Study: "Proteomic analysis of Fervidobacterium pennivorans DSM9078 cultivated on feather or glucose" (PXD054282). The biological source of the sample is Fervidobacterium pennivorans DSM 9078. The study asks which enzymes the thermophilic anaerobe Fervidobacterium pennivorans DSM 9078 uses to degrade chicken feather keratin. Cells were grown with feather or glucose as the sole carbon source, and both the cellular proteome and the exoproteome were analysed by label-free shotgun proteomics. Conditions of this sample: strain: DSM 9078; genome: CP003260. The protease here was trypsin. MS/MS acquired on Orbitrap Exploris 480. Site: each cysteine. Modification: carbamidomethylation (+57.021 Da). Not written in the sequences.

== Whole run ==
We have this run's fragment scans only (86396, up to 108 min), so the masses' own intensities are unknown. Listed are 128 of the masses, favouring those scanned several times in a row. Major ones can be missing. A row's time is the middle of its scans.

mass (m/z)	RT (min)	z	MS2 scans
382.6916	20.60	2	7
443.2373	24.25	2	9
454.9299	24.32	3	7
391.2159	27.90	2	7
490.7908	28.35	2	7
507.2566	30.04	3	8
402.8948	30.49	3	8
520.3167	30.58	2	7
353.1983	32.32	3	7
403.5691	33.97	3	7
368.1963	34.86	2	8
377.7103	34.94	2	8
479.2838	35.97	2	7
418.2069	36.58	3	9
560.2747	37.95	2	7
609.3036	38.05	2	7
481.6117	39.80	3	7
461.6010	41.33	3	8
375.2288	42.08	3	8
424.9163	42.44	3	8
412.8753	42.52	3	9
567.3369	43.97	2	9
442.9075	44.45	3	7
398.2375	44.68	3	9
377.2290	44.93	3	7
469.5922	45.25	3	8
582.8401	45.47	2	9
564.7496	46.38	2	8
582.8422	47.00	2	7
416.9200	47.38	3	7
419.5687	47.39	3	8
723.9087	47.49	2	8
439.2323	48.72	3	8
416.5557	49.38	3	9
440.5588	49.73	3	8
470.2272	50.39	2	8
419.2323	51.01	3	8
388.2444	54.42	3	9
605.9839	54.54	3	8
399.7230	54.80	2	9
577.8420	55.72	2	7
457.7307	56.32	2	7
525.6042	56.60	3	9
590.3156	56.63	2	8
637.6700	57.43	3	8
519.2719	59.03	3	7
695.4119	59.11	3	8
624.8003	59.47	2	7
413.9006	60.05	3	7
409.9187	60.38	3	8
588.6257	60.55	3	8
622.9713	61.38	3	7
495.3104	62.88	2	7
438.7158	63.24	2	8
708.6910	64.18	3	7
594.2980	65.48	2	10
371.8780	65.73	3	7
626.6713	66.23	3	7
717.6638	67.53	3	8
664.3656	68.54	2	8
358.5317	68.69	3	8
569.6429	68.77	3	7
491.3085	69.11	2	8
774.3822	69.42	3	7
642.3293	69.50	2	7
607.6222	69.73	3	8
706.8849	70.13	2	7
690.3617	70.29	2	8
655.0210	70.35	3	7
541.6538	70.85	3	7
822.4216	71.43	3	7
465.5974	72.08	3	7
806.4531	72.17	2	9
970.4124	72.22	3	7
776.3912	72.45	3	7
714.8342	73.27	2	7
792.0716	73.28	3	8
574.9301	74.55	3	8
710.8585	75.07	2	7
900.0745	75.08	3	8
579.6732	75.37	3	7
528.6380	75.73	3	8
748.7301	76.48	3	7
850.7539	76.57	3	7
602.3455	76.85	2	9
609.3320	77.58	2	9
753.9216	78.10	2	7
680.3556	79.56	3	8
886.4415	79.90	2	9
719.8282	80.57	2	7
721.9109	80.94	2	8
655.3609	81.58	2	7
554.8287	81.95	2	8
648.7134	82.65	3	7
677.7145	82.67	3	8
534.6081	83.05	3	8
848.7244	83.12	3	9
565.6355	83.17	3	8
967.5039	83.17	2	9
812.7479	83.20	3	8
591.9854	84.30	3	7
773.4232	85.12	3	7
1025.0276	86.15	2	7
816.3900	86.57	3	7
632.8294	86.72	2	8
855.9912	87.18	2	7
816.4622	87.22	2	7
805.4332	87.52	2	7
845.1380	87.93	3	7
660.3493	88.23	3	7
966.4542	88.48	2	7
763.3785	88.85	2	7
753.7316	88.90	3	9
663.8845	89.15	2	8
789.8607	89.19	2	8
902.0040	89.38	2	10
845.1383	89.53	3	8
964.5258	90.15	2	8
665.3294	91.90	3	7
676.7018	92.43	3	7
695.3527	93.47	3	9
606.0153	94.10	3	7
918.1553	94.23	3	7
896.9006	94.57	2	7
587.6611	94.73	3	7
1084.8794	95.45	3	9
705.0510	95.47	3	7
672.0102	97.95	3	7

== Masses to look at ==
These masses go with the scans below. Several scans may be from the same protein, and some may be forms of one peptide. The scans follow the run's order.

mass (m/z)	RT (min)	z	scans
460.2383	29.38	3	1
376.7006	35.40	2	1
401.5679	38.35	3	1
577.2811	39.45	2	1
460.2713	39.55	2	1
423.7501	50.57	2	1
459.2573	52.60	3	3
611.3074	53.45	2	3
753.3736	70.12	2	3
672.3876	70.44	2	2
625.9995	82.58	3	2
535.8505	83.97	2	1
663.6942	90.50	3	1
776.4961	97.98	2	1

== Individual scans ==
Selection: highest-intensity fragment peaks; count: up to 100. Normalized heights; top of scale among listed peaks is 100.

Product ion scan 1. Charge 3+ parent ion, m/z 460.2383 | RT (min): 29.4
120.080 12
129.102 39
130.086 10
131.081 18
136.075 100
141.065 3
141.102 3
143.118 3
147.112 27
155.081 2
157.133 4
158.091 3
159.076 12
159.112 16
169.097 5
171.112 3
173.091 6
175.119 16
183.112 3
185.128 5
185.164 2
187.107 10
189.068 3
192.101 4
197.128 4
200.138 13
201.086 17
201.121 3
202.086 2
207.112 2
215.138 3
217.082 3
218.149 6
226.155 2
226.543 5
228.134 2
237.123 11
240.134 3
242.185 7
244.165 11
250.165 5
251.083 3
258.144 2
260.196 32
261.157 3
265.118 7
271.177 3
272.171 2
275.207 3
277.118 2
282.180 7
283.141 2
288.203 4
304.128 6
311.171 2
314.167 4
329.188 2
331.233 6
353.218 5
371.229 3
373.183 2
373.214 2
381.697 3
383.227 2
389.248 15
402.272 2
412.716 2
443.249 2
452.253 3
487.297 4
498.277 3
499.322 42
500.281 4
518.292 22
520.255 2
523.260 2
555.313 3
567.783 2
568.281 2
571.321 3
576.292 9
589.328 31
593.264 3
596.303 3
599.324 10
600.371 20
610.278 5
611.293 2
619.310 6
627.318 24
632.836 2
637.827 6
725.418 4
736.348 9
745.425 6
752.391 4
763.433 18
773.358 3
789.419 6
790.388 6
Top hit: NIRNEYAETLR
Confidence: high, 99%
Source protein: Endonuclease MutS2 (mutS2, H9UAQ2)
Peaks accounted for: 175.119: y1 +R | 288.203: y2 +L | 389.248: y3 +T | 518.292: y4 +E | 589.328: y5 +A | 752.391: y6 +Y | 576.292: y9 2+ +RNE | 632.836: y10 2+ +I | 228.134: b2 +NI | 498.277: b4 +RN | 627.318: b5 +E | 314.167: b5 2+ | 790.388: b6 +Y | 158.091: y1-NH3 | 271.177: y2-NH3 | 500.281: y4-H2O | 571.321: y5-H2O | 567.783: y9-NH3 2+ | 773.358: b6-NH3 | 200.138: a2 | 599.324: a5 | 136.075: Y immonium | 568.281: y9-NH3 2+ 13C

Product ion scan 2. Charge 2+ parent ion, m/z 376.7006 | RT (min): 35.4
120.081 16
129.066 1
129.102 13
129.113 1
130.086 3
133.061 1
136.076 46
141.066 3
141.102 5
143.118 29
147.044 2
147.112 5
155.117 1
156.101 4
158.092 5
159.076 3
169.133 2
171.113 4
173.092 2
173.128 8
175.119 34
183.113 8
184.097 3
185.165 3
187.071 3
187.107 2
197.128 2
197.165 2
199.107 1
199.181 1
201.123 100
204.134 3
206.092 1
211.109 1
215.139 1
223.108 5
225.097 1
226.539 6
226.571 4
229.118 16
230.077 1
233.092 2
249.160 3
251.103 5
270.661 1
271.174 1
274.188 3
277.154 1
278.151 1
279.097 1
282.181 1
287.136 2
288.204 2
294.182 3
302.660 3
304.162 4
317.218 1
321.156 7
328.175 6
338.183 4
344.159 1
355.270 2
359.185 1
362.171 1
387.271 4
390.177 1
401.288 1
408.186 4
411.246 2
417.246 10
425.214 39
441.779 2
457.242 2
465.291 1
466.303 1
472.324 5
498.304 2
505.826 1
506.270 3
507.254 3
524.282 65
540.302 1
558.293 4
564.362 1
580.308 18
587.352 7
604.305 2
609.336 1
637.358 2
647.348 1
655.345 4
Top hit: no peptide assigned

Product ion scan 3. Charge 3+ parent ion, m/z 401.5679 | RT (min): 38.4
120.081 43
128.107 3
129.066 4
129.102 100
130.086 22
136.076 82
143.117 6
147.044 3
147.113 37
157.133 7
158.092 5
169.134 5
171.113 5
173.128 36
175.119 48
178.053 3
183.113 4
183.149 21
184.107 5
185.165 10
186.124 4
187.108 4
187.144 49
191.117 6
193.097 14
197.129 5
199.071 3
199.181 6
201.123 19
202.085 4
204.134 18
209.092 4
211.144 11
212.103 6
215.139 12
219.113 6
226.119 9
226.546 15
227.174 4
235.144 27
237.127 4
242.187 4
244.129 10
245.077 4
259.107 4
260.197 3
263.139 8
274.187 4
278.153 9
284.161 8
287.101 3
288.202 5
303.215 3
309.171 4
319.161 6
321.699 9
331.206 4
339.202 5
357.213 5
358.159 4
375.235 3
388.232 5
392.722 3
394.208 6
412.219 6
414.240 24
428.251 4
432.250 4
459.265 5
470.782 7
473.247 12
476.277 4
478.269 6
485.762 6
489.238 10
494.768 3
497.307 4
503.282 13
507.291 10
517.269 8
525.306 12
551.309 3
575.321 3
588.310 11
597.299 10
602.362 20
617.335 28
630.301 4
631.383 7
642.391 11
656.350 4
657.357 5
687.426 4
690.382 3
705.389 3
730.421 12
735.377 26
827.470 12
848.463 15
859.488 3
Top hit: YVLPIKANER
Confidence: high, 99%
Source protein: Endonuclease MutS2 (mutS2, H9UAQ2)
Peaks accounted for: 175.119: y1 +R | 489.238: y4 +ANE | 617.335: y5 +K | 309.171: y5 2+ | 730.421: y6 +I | 827.470: y7 +P | 414.240: y7 2+ | 470.782: y8 2+ +L | 263.139: b2 +YV | 158.092: y1-NH3 | 235.144: a2 | 136.076: Y immonium

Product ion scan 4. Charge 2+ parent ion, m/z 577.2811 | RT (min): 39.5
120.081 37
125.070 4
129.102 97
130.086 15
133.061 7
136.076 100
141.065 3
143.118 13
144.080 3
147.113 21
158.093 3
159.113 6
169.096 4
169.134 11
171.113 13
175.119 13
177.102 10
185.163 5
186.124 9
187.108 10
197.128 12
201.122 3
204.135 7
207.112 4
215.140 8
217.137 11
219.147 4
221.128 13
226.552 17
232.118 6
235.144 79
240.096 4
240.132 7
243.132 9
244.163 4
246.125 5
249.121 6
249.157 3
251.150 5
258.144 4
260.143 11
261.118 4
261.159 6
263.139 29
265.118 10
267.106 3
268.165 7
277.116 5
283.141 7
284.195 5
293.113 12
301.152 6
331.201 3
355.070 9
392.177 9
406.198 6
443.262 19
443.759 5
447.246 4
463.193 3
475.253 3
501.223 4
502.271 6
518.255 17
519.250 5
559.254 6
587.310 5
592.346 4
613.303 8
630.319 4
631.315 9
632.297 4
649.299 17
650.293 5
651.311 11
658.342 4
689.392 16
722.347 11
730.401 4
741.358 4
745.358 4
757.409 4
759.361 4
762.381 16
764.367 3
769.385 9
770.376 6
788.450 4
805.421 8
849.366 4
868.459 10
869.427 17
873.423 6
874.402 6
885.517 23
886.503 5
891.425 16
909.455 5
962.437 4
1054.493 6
Top hit: VYELMKEQGG
Confidence: high, 99%
Source protein: ADP-ribose pyrophosphatase (Ferpe_0866, H9UBT7)
Peaks accounted for: 133.061: y2 +GG | 261.118: y3 +Q | 518.255: y5 +KE | 649.299: y6 +M | 762.381: y7 +L | 891.425: y8 +E | 1054.493: y9 +Y | 263.139: b2 +VY | 392.177: b3 +E | 745.358: y7-NH3 | 873.423: y8-H2O | 874.402: y8-NH3 | 235.144: a2 | 406.198: int. YEL | 502.271: int. ELMK | 136.076: Y immonium

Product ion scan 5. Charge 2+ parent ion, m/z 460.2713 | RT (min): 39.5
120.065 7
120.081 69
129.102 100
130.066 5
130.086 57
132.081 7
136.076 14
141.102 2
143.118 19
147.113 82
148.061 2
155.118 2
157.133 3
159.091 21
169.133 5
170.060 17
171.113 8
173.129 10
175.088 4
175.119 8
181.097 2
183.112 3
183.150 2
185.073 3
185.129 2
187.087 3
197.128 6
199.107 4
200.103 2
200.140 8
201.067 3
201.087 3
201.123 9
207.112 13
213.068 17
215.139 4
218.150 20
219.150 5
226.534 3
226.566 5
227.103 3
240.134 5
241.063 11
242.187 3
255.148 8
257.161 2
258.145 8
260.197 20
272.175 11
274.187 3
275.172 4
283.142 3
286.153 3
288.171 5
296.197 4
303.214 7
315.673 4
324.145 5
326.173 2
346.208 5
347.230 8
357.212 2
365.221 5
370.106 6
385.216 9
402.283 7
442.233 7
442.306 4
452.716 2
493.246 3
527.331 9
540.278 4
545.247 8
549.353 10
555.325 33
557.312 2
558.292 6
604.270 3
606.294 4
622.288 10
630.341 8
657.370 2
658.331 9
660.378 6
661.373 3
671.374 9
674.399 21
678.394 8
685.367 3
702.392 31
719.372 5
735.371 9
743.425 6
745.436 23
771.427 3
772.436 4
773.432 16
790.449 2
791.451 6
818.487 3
Top hit: RLDGLFAK
Confidence: high, 98%
Source protein: Endonuclease MutS2 (mutS2, H9UAQ2)
Peaks accounted for: 147.113: y1 +K | 218.150: y2 +A | 365.221: y3 +F | 385.216: b3 +RLD | 555.325: b5 +GL | 702.392: b6 +F | 773.432: b7 +A | 129.102: y1-H2O | 130.086: y1-NH3 | 200.140: y2-H2O | 201.123: y2-NH3 | 685.367: b6-NH3 | 527.331: a5 | 674.399: a6 | 745.436: a7 | 120.081: F immonium

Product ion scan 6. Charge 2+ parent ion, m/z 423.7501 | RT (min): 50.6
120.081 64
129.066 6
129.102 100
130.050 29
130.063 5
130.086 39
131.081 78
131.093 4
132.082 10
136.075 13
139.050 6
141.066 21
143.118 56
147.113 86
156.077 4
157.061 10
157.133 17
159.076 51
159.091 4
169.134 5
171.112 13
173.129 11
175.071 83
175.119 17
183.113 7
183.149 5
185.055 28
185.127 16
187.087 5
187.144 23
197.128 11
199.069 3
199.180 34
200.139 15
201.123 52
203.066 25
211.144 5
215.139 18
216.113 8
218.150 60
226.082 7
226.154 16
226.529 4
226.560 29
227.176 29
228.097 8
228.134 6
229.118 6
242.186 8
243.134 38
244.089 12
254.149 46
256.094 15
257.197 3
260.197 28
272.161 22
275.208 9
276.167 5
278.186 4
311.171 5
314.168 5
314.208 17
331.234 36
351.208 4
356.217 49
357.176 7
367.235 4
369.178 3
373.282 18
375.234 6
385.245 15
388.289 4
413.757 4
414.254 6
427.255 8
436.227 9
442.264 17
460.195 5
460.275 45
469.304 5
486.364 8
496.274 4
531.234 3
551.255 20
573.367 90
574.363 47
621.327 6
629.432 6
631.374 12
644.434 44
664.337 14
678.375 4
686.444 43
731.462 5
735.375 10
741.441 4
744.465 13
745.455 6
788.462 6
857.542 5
Top hit: DSASLLLK
Confidence: fairly high, 90%
Source protein: Endonuclease MutS2 (mutS2, H9UAQ2)
Peaks accounted for: 147.113: y1 +K | 260.197: y2 +L | 373.282: y3 +L | 486.364: y4 +L | 644.434: y6 +AS | 731.462: y7 +S | 203.066: b2 +DS | 129.102: y1-H2O | 130.086: y1-NH3 | 242.186: y2-H2O | 314.208: y6-NH3 2+ | 185.055: b2-H2O | 256.094: b3-H2O | 175.071: a2
Further peaks fit a co-eluting peptide: GTLLEIAK/2 at m/z 422.76, with 159.076: b2 | 218.150: y2 | 272.161: b3 | 331.234: y3 | 385.245: b4 | 460.275: y4 | 686.444: y6

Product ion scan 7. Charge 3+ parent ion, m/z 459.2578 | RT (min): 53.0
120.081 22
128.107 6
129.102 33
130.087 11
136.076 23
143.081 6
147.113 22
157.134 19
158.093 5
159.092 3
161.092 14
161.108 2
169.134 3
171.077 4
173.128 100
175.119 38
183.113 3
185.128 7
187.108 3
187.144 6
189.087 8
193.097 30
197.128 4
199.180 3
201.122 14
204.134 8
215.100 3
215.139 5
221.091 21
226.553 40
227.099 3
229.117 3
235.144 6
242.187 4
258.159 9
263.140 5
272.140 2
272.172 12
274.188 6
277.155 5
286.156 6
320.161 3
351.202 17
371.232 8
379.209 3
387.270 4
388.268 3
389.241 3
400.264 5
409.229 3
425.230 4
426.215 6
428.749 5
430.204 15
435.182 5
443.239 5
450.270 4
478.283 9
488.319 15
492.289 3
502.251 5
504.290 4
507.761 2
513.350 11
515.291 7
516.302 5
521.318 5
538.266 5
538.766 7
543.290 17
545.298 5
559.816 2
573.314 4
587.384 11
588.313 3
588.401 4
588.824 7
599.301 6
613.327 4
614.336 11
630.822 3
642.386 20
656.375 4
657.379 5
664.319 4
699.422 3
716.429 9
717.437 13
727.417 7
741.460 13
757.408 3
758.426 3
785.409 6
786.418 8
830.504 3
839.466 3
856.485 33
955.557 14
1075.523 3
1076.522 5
Top hit: SIGYVDVELKPR
Confidence: high, 99%
Source protein: ADP-ribose pyrophosphatase (Ferpe_0866, H9UBT7)
Peaks accounted for: 175.119: y1 +R | 272.172: y2 +P | 400.264: y3 +K | 513.350: y4 +L | 642.386: y5 +E | 741.460: y6 +V | 371.232: y6 2+ | 856.485: y7 +D | 428.749: y7 2+ | 955.557: y8 +V | 478.283: y8 2+ | 559.816: y9 2+ +Y | 201.122: b2 +SI | 158.093: y1-NH3 | 839.466: y7-NH3 | 183.113: b2-H2O | 173.128: a2 | 320.161: int. GYV | 136.076: Y immonium

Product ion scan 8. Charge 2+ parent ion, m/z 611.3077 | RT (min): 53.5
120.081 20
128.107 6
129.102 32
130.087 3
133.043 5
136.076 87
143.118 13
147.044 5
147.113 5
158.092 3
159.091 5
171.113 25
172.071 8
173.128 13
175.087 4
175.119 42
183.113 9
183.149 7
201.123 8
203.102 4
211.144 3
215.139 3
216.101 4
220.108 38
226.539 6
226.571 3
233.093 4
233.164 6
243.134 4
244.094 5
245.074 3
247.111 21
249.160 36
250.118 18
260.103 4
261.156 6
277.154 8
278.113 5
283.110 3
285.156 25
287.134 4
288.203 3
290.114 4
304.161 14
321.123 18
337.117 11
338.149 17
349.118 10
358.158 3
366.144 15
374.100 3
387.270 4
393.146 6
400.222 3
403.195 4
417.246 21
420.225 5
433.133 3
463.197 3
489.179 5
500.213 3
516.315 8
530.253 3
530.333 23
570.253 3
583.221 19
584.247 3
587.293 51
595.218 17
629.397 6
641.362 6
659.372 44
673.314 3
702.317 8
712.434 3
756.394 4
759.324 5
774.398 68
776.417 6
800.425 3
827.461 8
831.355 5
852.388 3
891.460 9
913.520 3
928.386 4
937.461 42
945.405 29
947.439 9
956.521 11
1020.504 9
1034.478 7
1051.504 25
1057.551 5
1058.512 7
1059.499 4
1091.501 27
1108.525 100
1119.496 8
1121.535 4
Top hit: IGNYDEIIER
Confidence: high, 99%
Source protein: Endonuclease MutS2 (mutS2, H9UAQ2)
Peaks accounted for: 175.119: y1 +R | 304.161: y2 +E | 417.246: y3 +I | 530.333: y4 +I | 659.372: y5 +E | 774.398: y6 +D | 937.461: y7 +Y | 1051.504: y8 +N | 1108.525: y9 +G | 171.113: b2 +IG | 285.156: b3 +N | 158.092: y1-NH3 | 287.134: y2-NH3 | 400.222: y3-NH3 | 641.362: y5-H2O | 756.394: y6-H2O | 1034.478: y8-NH3 | 1091.501: y9-NH3 | 143.118: a2 | 172.071: int. GN | 215.139: int. EI-CO | 243.134: int. EI | 245.074: int. DE | 250.118: int. NY-CO | 278.113: int. NY | 358.158: int. DEI | 136.076: Y immonium
Further peaks fit a co-eluting peptide: VTEDM[Oxidation]LEVLR/2 at m/z 610.81, with 201.123: b2 | 288.203: y2 | 387.270: y3 | 516.315: y4 | 629.397: y5 | 891.460: y7 | 1020.504: y8

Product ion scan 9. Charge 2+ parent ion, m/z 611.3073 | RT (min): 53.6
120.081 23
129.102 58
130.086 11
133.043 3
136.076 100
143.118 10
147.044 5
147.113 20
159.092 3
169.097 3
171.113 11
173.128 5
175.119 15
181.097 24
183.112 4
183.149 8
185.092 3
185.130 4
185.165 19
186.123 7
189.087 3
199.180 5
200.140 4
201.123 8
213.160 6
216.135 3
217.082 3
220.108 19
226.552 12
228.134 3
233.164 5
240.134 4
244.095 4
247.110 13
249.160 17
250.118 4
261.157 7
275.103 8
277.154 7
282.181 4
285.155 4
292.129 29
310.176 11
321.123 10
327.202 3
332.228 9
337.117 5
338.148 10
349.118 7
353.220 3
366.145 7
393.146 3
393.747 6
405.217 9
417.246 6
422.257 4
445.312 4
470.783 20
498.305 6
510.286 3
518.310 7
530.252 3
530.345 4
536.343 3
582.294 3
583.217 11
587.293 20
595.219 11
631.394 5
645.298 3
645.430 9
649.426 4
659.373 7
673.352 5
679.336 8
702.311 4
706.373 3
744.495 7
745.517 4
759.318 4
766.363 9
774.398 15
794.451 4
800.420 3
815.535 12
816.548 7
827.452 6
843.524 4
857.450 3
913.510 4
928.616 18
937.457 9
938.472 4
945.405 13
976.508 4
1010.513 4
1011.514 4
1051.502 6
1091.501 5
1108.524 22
The same precursor as scan 8 and at about the same time. Shared peaks include that scan's b3, y1, y3, y5, y6, y7, y8 and y9.
Top hit: IGNYDEIIER
Confidence: high, 99%
Source protein: Endonuclease MutS2 (mutS2, H9UAQ2)
Peaks accounted for: 175.119: y1 +R | 417.246: y3 +IE | 659.373: y5 +EI | 774.398: y6 +D | 937.457: y7 +Y | 1051.502: y8 +N | 1108.524: y9 +G | 171.113: b2 +IG | 285.155: b3 +N | 1091.501: y9-NH3 | 143.118: a2 | 136.076: Y immonium

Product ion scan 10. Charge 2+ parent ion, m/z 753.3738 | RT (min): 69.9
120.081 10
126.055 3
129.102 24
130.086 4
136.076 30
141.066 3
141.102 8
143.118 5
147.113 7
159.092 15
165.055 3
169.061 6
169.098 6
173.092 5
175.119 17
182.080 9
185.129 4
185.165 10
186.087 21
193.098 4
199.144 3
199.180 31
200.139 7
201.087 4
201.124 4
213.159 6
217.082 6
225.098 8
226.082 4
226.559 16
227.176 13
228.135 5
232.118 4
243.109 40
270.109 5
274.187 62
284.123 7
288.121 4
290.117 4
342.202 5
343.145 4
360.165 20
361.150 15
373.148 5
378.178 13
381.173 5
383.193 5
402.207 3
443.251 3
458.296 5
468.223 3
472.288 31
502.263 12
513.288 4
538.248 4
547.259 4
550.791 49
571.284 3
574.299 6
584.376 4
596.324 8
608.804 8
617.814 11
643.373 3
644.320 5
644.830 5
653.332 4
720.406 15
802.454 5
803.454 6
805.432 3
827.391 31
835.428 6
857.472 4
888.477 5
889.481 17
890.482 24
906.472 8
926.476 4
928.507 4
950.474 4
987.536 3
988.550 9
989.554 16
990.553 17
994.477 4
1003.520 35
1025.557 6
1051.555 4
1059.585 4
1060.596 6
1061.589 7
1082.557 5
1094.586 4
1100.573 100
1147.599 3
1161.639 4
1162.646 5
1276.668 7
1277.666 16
Top hit: ANGYPPADAFIDVR
Confidence: high, 99%
Source protein: Endonuclease MutS2 (mutS2, H9UAQ2)
Peaks accounted for: 175.119: y1 +R | 274.187: y2 +V | 720.406: y6 | 835.428: y7 +D | 906.472: y8 +A | 1003.520: y9 +P | 502.263: y9 2+ | 1100.573: y10 +P | 550.791: y10 2+ | 186.087: b2 +AN | 243.109: b3 +G | 1082.557: y10-H2O | 169.061: b2-NH3 | 225.098: b3-H2O | 226.082: b3-NH3 | 141.102: int. PA-CO | 169.098: int. PA | 284.123: int. PAD | 120.081: F immonium | 136.076: Y immonium

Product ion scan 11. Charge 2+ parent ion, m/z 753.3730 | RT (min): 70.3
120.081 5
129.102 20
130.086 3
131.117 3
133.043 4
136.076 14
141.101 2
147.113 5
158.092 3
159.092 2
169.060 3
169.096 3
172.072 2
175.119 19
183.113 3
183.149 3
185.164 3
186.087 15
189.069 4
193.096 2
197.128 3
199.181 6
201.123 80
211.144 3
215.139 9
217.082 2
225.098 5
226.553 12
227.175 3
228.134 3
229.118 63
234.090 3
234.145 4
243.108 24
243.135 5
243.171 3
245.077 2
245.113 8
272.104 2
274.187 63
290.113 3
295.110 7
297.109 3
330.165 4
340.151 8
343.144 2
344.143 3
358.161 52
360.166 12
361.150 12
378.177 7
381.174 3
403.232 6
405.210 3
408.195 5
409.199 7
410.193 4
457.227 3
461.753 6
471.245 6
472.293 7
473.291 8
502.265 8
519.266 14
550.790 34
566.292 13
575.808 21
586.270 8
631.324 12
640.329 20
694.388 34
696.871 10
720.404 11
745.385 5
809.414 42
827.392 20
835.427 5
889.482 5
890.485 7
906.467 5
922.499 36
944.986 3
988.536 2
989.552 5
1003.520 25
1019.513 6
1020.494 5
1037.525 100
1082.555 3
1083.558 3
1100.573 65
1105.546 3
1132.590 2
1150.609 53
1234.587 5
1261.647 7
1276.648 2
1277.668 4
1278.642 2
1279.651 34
The same precursor as scan 10 and at about the same time. Shared peaks include that scan's y2, y6, y7, y8, y9, y9 2+, y10 and y10 2+.
Top hit: ANGYPPADAFIDVR
Confidence: high, 99%
Source protein: Endonuclease MutS2 (mutS2, H9UAQ2)
Peaks accounted for: 175.119: y1 +R | 274.187: y2 +V | 720.404: y6 | 835.427: y7 +D | 906.467: y8 +A | 1003.520: y9 +P | 502.265: y9 2+ | 1100.573: y10 +P | 550.790: y10 2+ | 186.087: b2 +AN | 243.108: b3 +G | 1082.555: y10-H2O | 169.060: b2-NH3 | 225.098: b3-H2O | 158.092: a2 | 381.174: int. PPAD | 120.081: F immonium | 136.076: Y immonium | 1083.558: y10-H2O 13C

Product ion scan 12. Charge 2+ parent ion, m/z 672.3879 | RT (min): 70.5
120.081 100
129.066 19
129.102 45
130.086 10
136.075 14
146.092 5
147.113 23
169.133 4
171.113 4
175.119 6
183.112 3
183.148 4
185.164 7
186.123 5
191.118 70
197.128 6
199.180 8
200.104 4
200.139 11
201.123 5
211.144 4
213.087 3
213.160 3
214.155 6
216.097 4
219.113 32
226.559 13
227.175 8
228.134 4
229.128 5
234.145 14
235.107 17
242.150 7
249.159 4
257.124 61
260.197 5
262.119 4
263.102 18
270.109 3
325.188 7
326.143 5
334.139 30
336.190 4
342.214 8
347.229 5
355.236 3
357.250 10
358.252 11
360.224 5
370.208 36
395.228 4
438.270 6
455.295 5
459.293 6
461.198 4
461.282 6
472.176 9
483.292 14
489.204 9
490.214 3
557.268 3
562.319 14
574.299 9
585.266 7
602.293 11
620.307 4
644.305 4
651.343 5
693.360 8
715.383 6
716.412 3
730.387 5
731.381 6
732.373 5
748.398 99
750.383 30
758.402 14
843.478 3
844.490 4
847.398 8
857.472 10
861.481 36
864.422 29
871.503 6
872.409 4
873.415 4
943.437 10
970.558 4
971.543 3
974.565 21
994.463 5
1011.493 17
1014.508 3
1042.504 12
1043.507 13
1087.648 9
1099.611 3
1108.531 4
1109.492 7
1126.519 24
Top hit: GAQIIIPGGNYLK
Confidence: high, 99%
Source protein: Endonuclease MutS2 (mutS2, H9UAQ2)
Peaks accounted for: 147.113: y1 +K | 260.197: y2 +L | 651.343: y6 | 748.398: y7 +P | 861.481: y8 +I | 974.565: y9 +I | 1087.648: y10 +I | 129.066: b2 +GA | 257.124: b3 +Q | 370.208: b4 +I | 483.292: b5 +I | 129.102: y1-H2O | 130.086: y1-NH3 | 229.128: a3 | 342.214: a4 | 455.295: a5 | 325.188: int. IPGG | 326.143: int. PGGN | 355.236: int. QII | 602.293: int. PGGNYL | 136.075: Y immonium
Further peaks fit a co-eluting peptide: AFDFNGMTNLSK/2 at m/z 672.82, with 219.113: b2 | 234.145: y2 | 334.139: b3 | 347.229: y3 | 562.319: y5 | 693.360: y6 | 750.383: y7 | 864.422: y8 | 1011.493: y9 | 1126.519: y10

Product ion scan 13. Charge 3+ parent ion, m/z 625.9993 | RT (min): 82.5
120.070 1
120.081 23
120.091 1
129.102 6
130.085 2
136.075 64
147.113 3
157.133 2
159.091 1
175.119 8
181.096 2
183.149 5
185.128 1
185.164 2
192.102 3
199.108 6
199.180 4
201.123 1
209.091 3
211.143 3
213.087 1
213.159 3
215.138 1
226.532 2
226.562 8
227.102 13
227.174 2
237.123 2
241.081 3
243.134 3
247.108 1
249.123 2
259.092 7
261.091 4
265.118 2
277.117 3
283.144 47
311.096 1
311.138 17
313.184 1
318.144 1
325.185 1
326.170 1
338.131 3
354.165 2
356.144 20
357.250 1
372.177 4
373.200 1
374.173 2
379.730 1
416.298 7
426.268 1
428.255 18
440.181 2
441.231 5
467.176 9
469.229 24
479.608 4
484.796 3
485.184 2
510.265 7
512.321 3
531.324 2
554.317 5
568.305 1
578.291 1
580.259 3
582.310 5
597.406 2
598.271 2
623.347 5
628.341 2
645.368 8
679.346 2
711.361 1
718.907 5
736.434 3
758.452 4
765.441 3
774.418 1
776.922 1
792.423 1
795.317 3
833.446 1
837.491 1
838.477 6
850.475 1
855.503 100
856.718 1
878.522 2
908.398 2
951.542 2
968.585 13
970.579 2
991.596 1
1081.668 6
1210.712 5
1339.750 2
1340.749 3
Top hit: YFEPEELIPLNDKLR
Confidence: high, 99%
Source protein: Endonuclease MutS2 (mutS2, H9UAQ2)
Peaks accounted for: 175.119: y1 +R | 416.298: y3 +KL | 531.324: y4 +D | 645.368: y5 +N | 758.452: y6 +L | 379.730: y6 2+ | 855.503: y7 +P | 428.255: y7 2+ | 968.585: y8 +I | 484.796: y8 2+ | 1081.668: y9 +L | 1210.712: y10 +E | 1339.750: y11 +E | 718.907: y12 2+ +P | 479.608: y12 3+ | 311.138: b2 +YF | 440.181: b3 +E | 795.317: b6 +PEE | 908.398: b7 +L | 628.341: y5-NH3 | 837.491: y7-H2O | 838.477: y7-NH3 | 774.418: y13-H2O 2+ | 283.144: a2 | 183.149: int. IP-CO | 199.108: int. EP-CO | 199.180: int. LI-CO | 209.091: int. EP-H2O | 211.143: int. IP | 215.138: int. EL-CO | 227.102: int. EP | 227.174: int. LI | 241.081: int. EE-H2O | 243.134: int. EL | 249.123: int. FE-CO | 259.092: int. EE | 277.117: int. FE | 325.185: int. PLN | 338.131: int. EPE-H2O | 354.165: int. EEL-H2O | 356.144: int. EPE | 372.177: int. EEL | 374.173: int. FEP | 469.229: int. PEEL | 485.184: int. EPEE | 568.305: int. PLNDK | 582.310: int. PEELI | 120.081: F immonium | 136.075: Y immonium | 1340.749: y11 13C

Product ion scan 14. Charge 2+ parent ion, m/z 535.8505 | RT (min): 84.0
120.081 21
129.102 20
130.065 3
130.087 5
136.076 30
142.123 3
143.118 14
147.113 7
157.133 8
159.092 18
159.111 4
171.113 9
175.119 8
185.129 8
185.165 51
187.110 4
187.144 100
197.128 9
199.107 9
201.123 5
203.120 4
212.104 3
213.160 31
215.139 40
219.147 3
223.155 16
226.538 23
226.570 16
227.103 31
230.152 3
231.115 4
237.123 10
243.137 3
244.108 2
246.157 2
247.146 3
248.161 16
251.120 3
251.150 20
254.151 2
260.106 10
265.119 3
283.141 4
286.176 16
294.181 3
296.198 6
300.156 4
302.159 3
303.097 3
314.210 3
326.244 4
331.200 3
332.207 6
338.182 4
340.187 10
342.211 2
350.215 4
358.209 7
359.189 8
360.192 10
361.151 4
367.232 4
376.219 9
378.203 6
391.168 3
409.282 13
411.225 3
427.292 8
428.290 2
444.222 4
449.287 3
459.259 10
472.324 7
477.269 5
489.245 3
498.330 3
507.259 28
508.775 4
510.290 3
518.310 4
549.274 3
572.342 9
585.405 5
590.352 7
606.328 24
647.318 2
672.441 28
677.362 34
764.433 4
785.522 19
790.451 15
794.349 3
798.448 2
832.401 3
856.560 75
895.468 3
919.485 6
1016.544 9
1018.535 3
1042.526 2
Top hit: TIALSIILAR
Confidence: high, 99%
Source protein: Endonuclease MutS2 (mutS2, H9UAQ2)
Peaks accounted for: 175.119: y1 +R | 246.157: y2 +A | 472.324: y4 +IL | 585.405: y5 +I | 672.441: y6 +S | 785.522: y7 +L | 856.560: y8 +A | 215.139: b2 +TI | 286.176: b3 +A | 342.211: y3-NH3 | 197.128: b2-H2O | 187.144: a2 | 296.198: int. LSI-H2O | 314.210: int. LSI | 427.292: int. LSII

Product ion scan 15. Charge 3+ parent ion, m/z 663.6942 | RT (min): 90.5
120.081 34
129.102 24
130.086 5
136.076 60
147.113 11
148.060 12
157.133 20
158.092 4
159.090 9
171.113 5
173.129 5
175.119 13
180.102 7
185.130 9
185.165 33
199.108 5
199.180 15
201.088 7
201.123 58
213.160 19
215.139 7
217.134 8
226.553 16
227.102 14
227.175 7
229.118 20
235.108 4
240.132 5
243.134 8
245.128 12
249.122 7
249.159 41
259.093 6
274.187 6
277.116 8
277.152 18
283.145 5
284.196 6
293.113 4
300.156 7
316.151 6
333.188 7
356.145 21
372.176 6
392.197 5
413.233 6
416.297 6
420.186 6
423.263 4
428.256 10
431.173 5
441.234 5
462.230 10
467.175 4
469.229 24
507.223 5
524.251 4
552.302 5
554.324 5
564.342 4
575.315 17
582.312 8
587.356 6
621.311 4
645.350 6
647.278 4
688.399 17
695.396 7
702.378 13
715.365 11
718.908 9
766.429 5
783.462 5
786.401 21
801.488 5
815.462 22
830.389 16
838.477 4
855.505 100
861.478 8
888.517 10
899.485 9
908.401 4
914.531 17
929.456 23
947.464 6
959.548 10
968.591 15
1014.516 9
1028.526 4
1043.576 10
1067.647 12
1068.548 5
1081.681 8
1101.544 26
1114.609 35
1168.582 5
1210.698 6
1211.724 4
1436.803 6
Compared with scan 13, this peptide measures about 113.08 Da heavier. The peaks in common include scan 13's y1, y3, y7, y7 2+, y8, y9, y10 and y12 2+. Shifted by that mass: scan 13's b6 to 908.401 (b7 here).
Top hit: LYFEPEELIPLNDKLR
Confidence: high, 99%
Source protein: Endonuclease MutS2 (mutS2, H9UAQ2)
Peaks accounted for: 175.119: y1 +R | 416.297: y3 +KL | 855.505: y7 | 428.256: y7 2+ | 968.591: y8 +I | 1081.681: y9 +L | 1210.698: y10 +E | 1436.803: y12 +PE | 718.908: y12 2+ | 277.152: b2 +LY | 908.401: b7 | 158.092: y1-NH3 | 838.477: y7-NH3 | 249.159: a2 | 356.145: int. EPE | 372.176: int. EEL | 469.229: int. PEEL | 582.312: int. PEELI | 120.081: F immonium | 136.076: Y immonium

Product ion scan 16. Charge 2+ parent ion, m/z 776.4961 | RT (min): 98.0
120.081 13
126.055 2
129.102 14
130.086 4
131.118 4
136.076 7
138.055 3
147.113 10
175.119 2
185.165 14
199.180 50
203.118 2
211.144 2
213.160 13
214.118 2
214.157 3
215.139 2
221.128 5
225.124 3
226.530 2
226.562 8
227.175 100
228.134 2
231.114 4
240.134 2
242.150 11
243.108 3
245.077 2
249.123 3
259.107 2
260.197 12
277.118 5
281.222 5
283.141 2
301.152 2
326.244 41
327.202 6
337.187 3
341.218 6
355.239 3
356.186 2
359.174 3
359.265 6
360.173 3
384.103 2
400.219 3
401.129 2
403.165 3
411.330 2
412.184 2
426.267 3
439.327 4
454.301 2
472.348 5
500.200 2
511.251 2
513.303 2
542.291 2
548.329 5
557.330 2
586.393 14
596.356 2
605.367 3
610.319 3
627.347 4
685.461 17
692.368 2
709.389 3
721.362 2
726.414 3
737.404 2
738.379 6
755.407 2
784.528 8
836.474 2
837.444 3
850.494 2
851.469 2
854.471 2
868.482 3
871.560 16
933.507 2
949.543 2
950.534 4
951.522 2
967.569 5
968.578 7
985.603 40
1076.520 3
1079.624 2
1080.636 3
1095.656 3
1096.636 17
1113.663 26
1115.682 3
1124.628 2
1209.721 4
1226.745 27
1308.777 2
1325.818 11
Top hit: LLVLQNSVVNLVLK
Confidence: high, 99%
Source protein: Endonuclease MutS2 (mutS2, H9UAQ2)
Peaks accounted for: 147.113: y1 +K | 260.197: y2 +L | 359.265: y3 +V | 472.348: y4 +L | 586.393: y5 +N | 685.461: y6 +V | 784.528: y7 +V | 871.560: y8 +S | 985.603: y9 +N | 1113.663: y10 +Q | 557.330: y10 2+ | 1226.745: y11 +L | 1325.818: y12 +V | 227.175: b2 +LL | 326.244: b3 +V | 439.327: b4 +L | 1080.636: b10 | 129.102: y1-H2O | 130.086: y1-NH3 | 968.578: y9-NH3 | 1095.656: y10-H2O | 1096.636: y10-NH3 | 548.329: y10-H2O 2+ | 1209.721: y11-NH3 | 605.367: y11-NH3 2+ | 1308.777: y12-NH3 | 199.180: a2 | 411.330: a4 | 185.165: int. LV-CO | 213.160: int. LV | 214.118: int. VN | 228.134: int. NL | 242.150: int. LQ | 243.108: int. QN | 283.141: int. NSV-H2O | 301.152: int. NSV | 327.202: int. VNL | 341.218: int. VLQ | 400.219: int. NSVV | 426.267: int. VVNL | 454.301: int. LVLQ

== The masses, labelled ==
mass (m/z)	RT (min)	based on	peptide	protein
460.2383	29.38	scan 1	NIRNEYAETLR	mutS2
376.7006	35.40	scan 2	unlabelled	-
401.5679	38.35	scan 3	YVLPIKANER	mutS2
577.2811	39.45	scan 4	VYELMKEQGG	ADP-ribose pyrophosphatase (H9UBT7)
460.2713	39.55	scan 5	RLDGLFAK	mutS2
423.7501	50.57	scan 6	DSASLLLK	mutS2
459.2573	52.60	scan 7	SIGYVDVELKPR	ADP-ribose pyrophosphatase (H9UBT7)
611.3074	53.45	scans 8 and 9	IGNYDEIIER	mutS2
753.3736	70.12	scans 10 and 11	ANGYPPADAFIDVR	mutS2
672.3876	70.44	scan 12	GAQIIIPGGNYLK	mutS2
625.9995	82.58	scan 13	YFEPEELIPLNDKLR	mutS2
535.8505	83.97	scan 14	TIALSIILAR	mutS2
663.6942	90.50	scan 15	LYFEPEELIPLNDKLR	mutS2
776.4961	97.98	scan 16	LLVLQNSVVNLVLK	mutS2

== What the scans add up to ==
- Scans 1, 3, 5, 6, 8, 9, 10, 11, 12, 13, 14, 15 and 16: 11 peptides of Endonuclease MutS2 (mutS2, H9UAQ2). These scans cover residues 81-94, 133-156, 169-187, 216-225, 242-257, 294-301, 309-321 and 365-374 of its 811 residues.
- Scans 4 and 7: 2 peptides of ADP-ribose pyrophosphatase (Ferpe_0866, H9UBT7). These scans cover residues 119-130 and 174-183 of its 183 residues.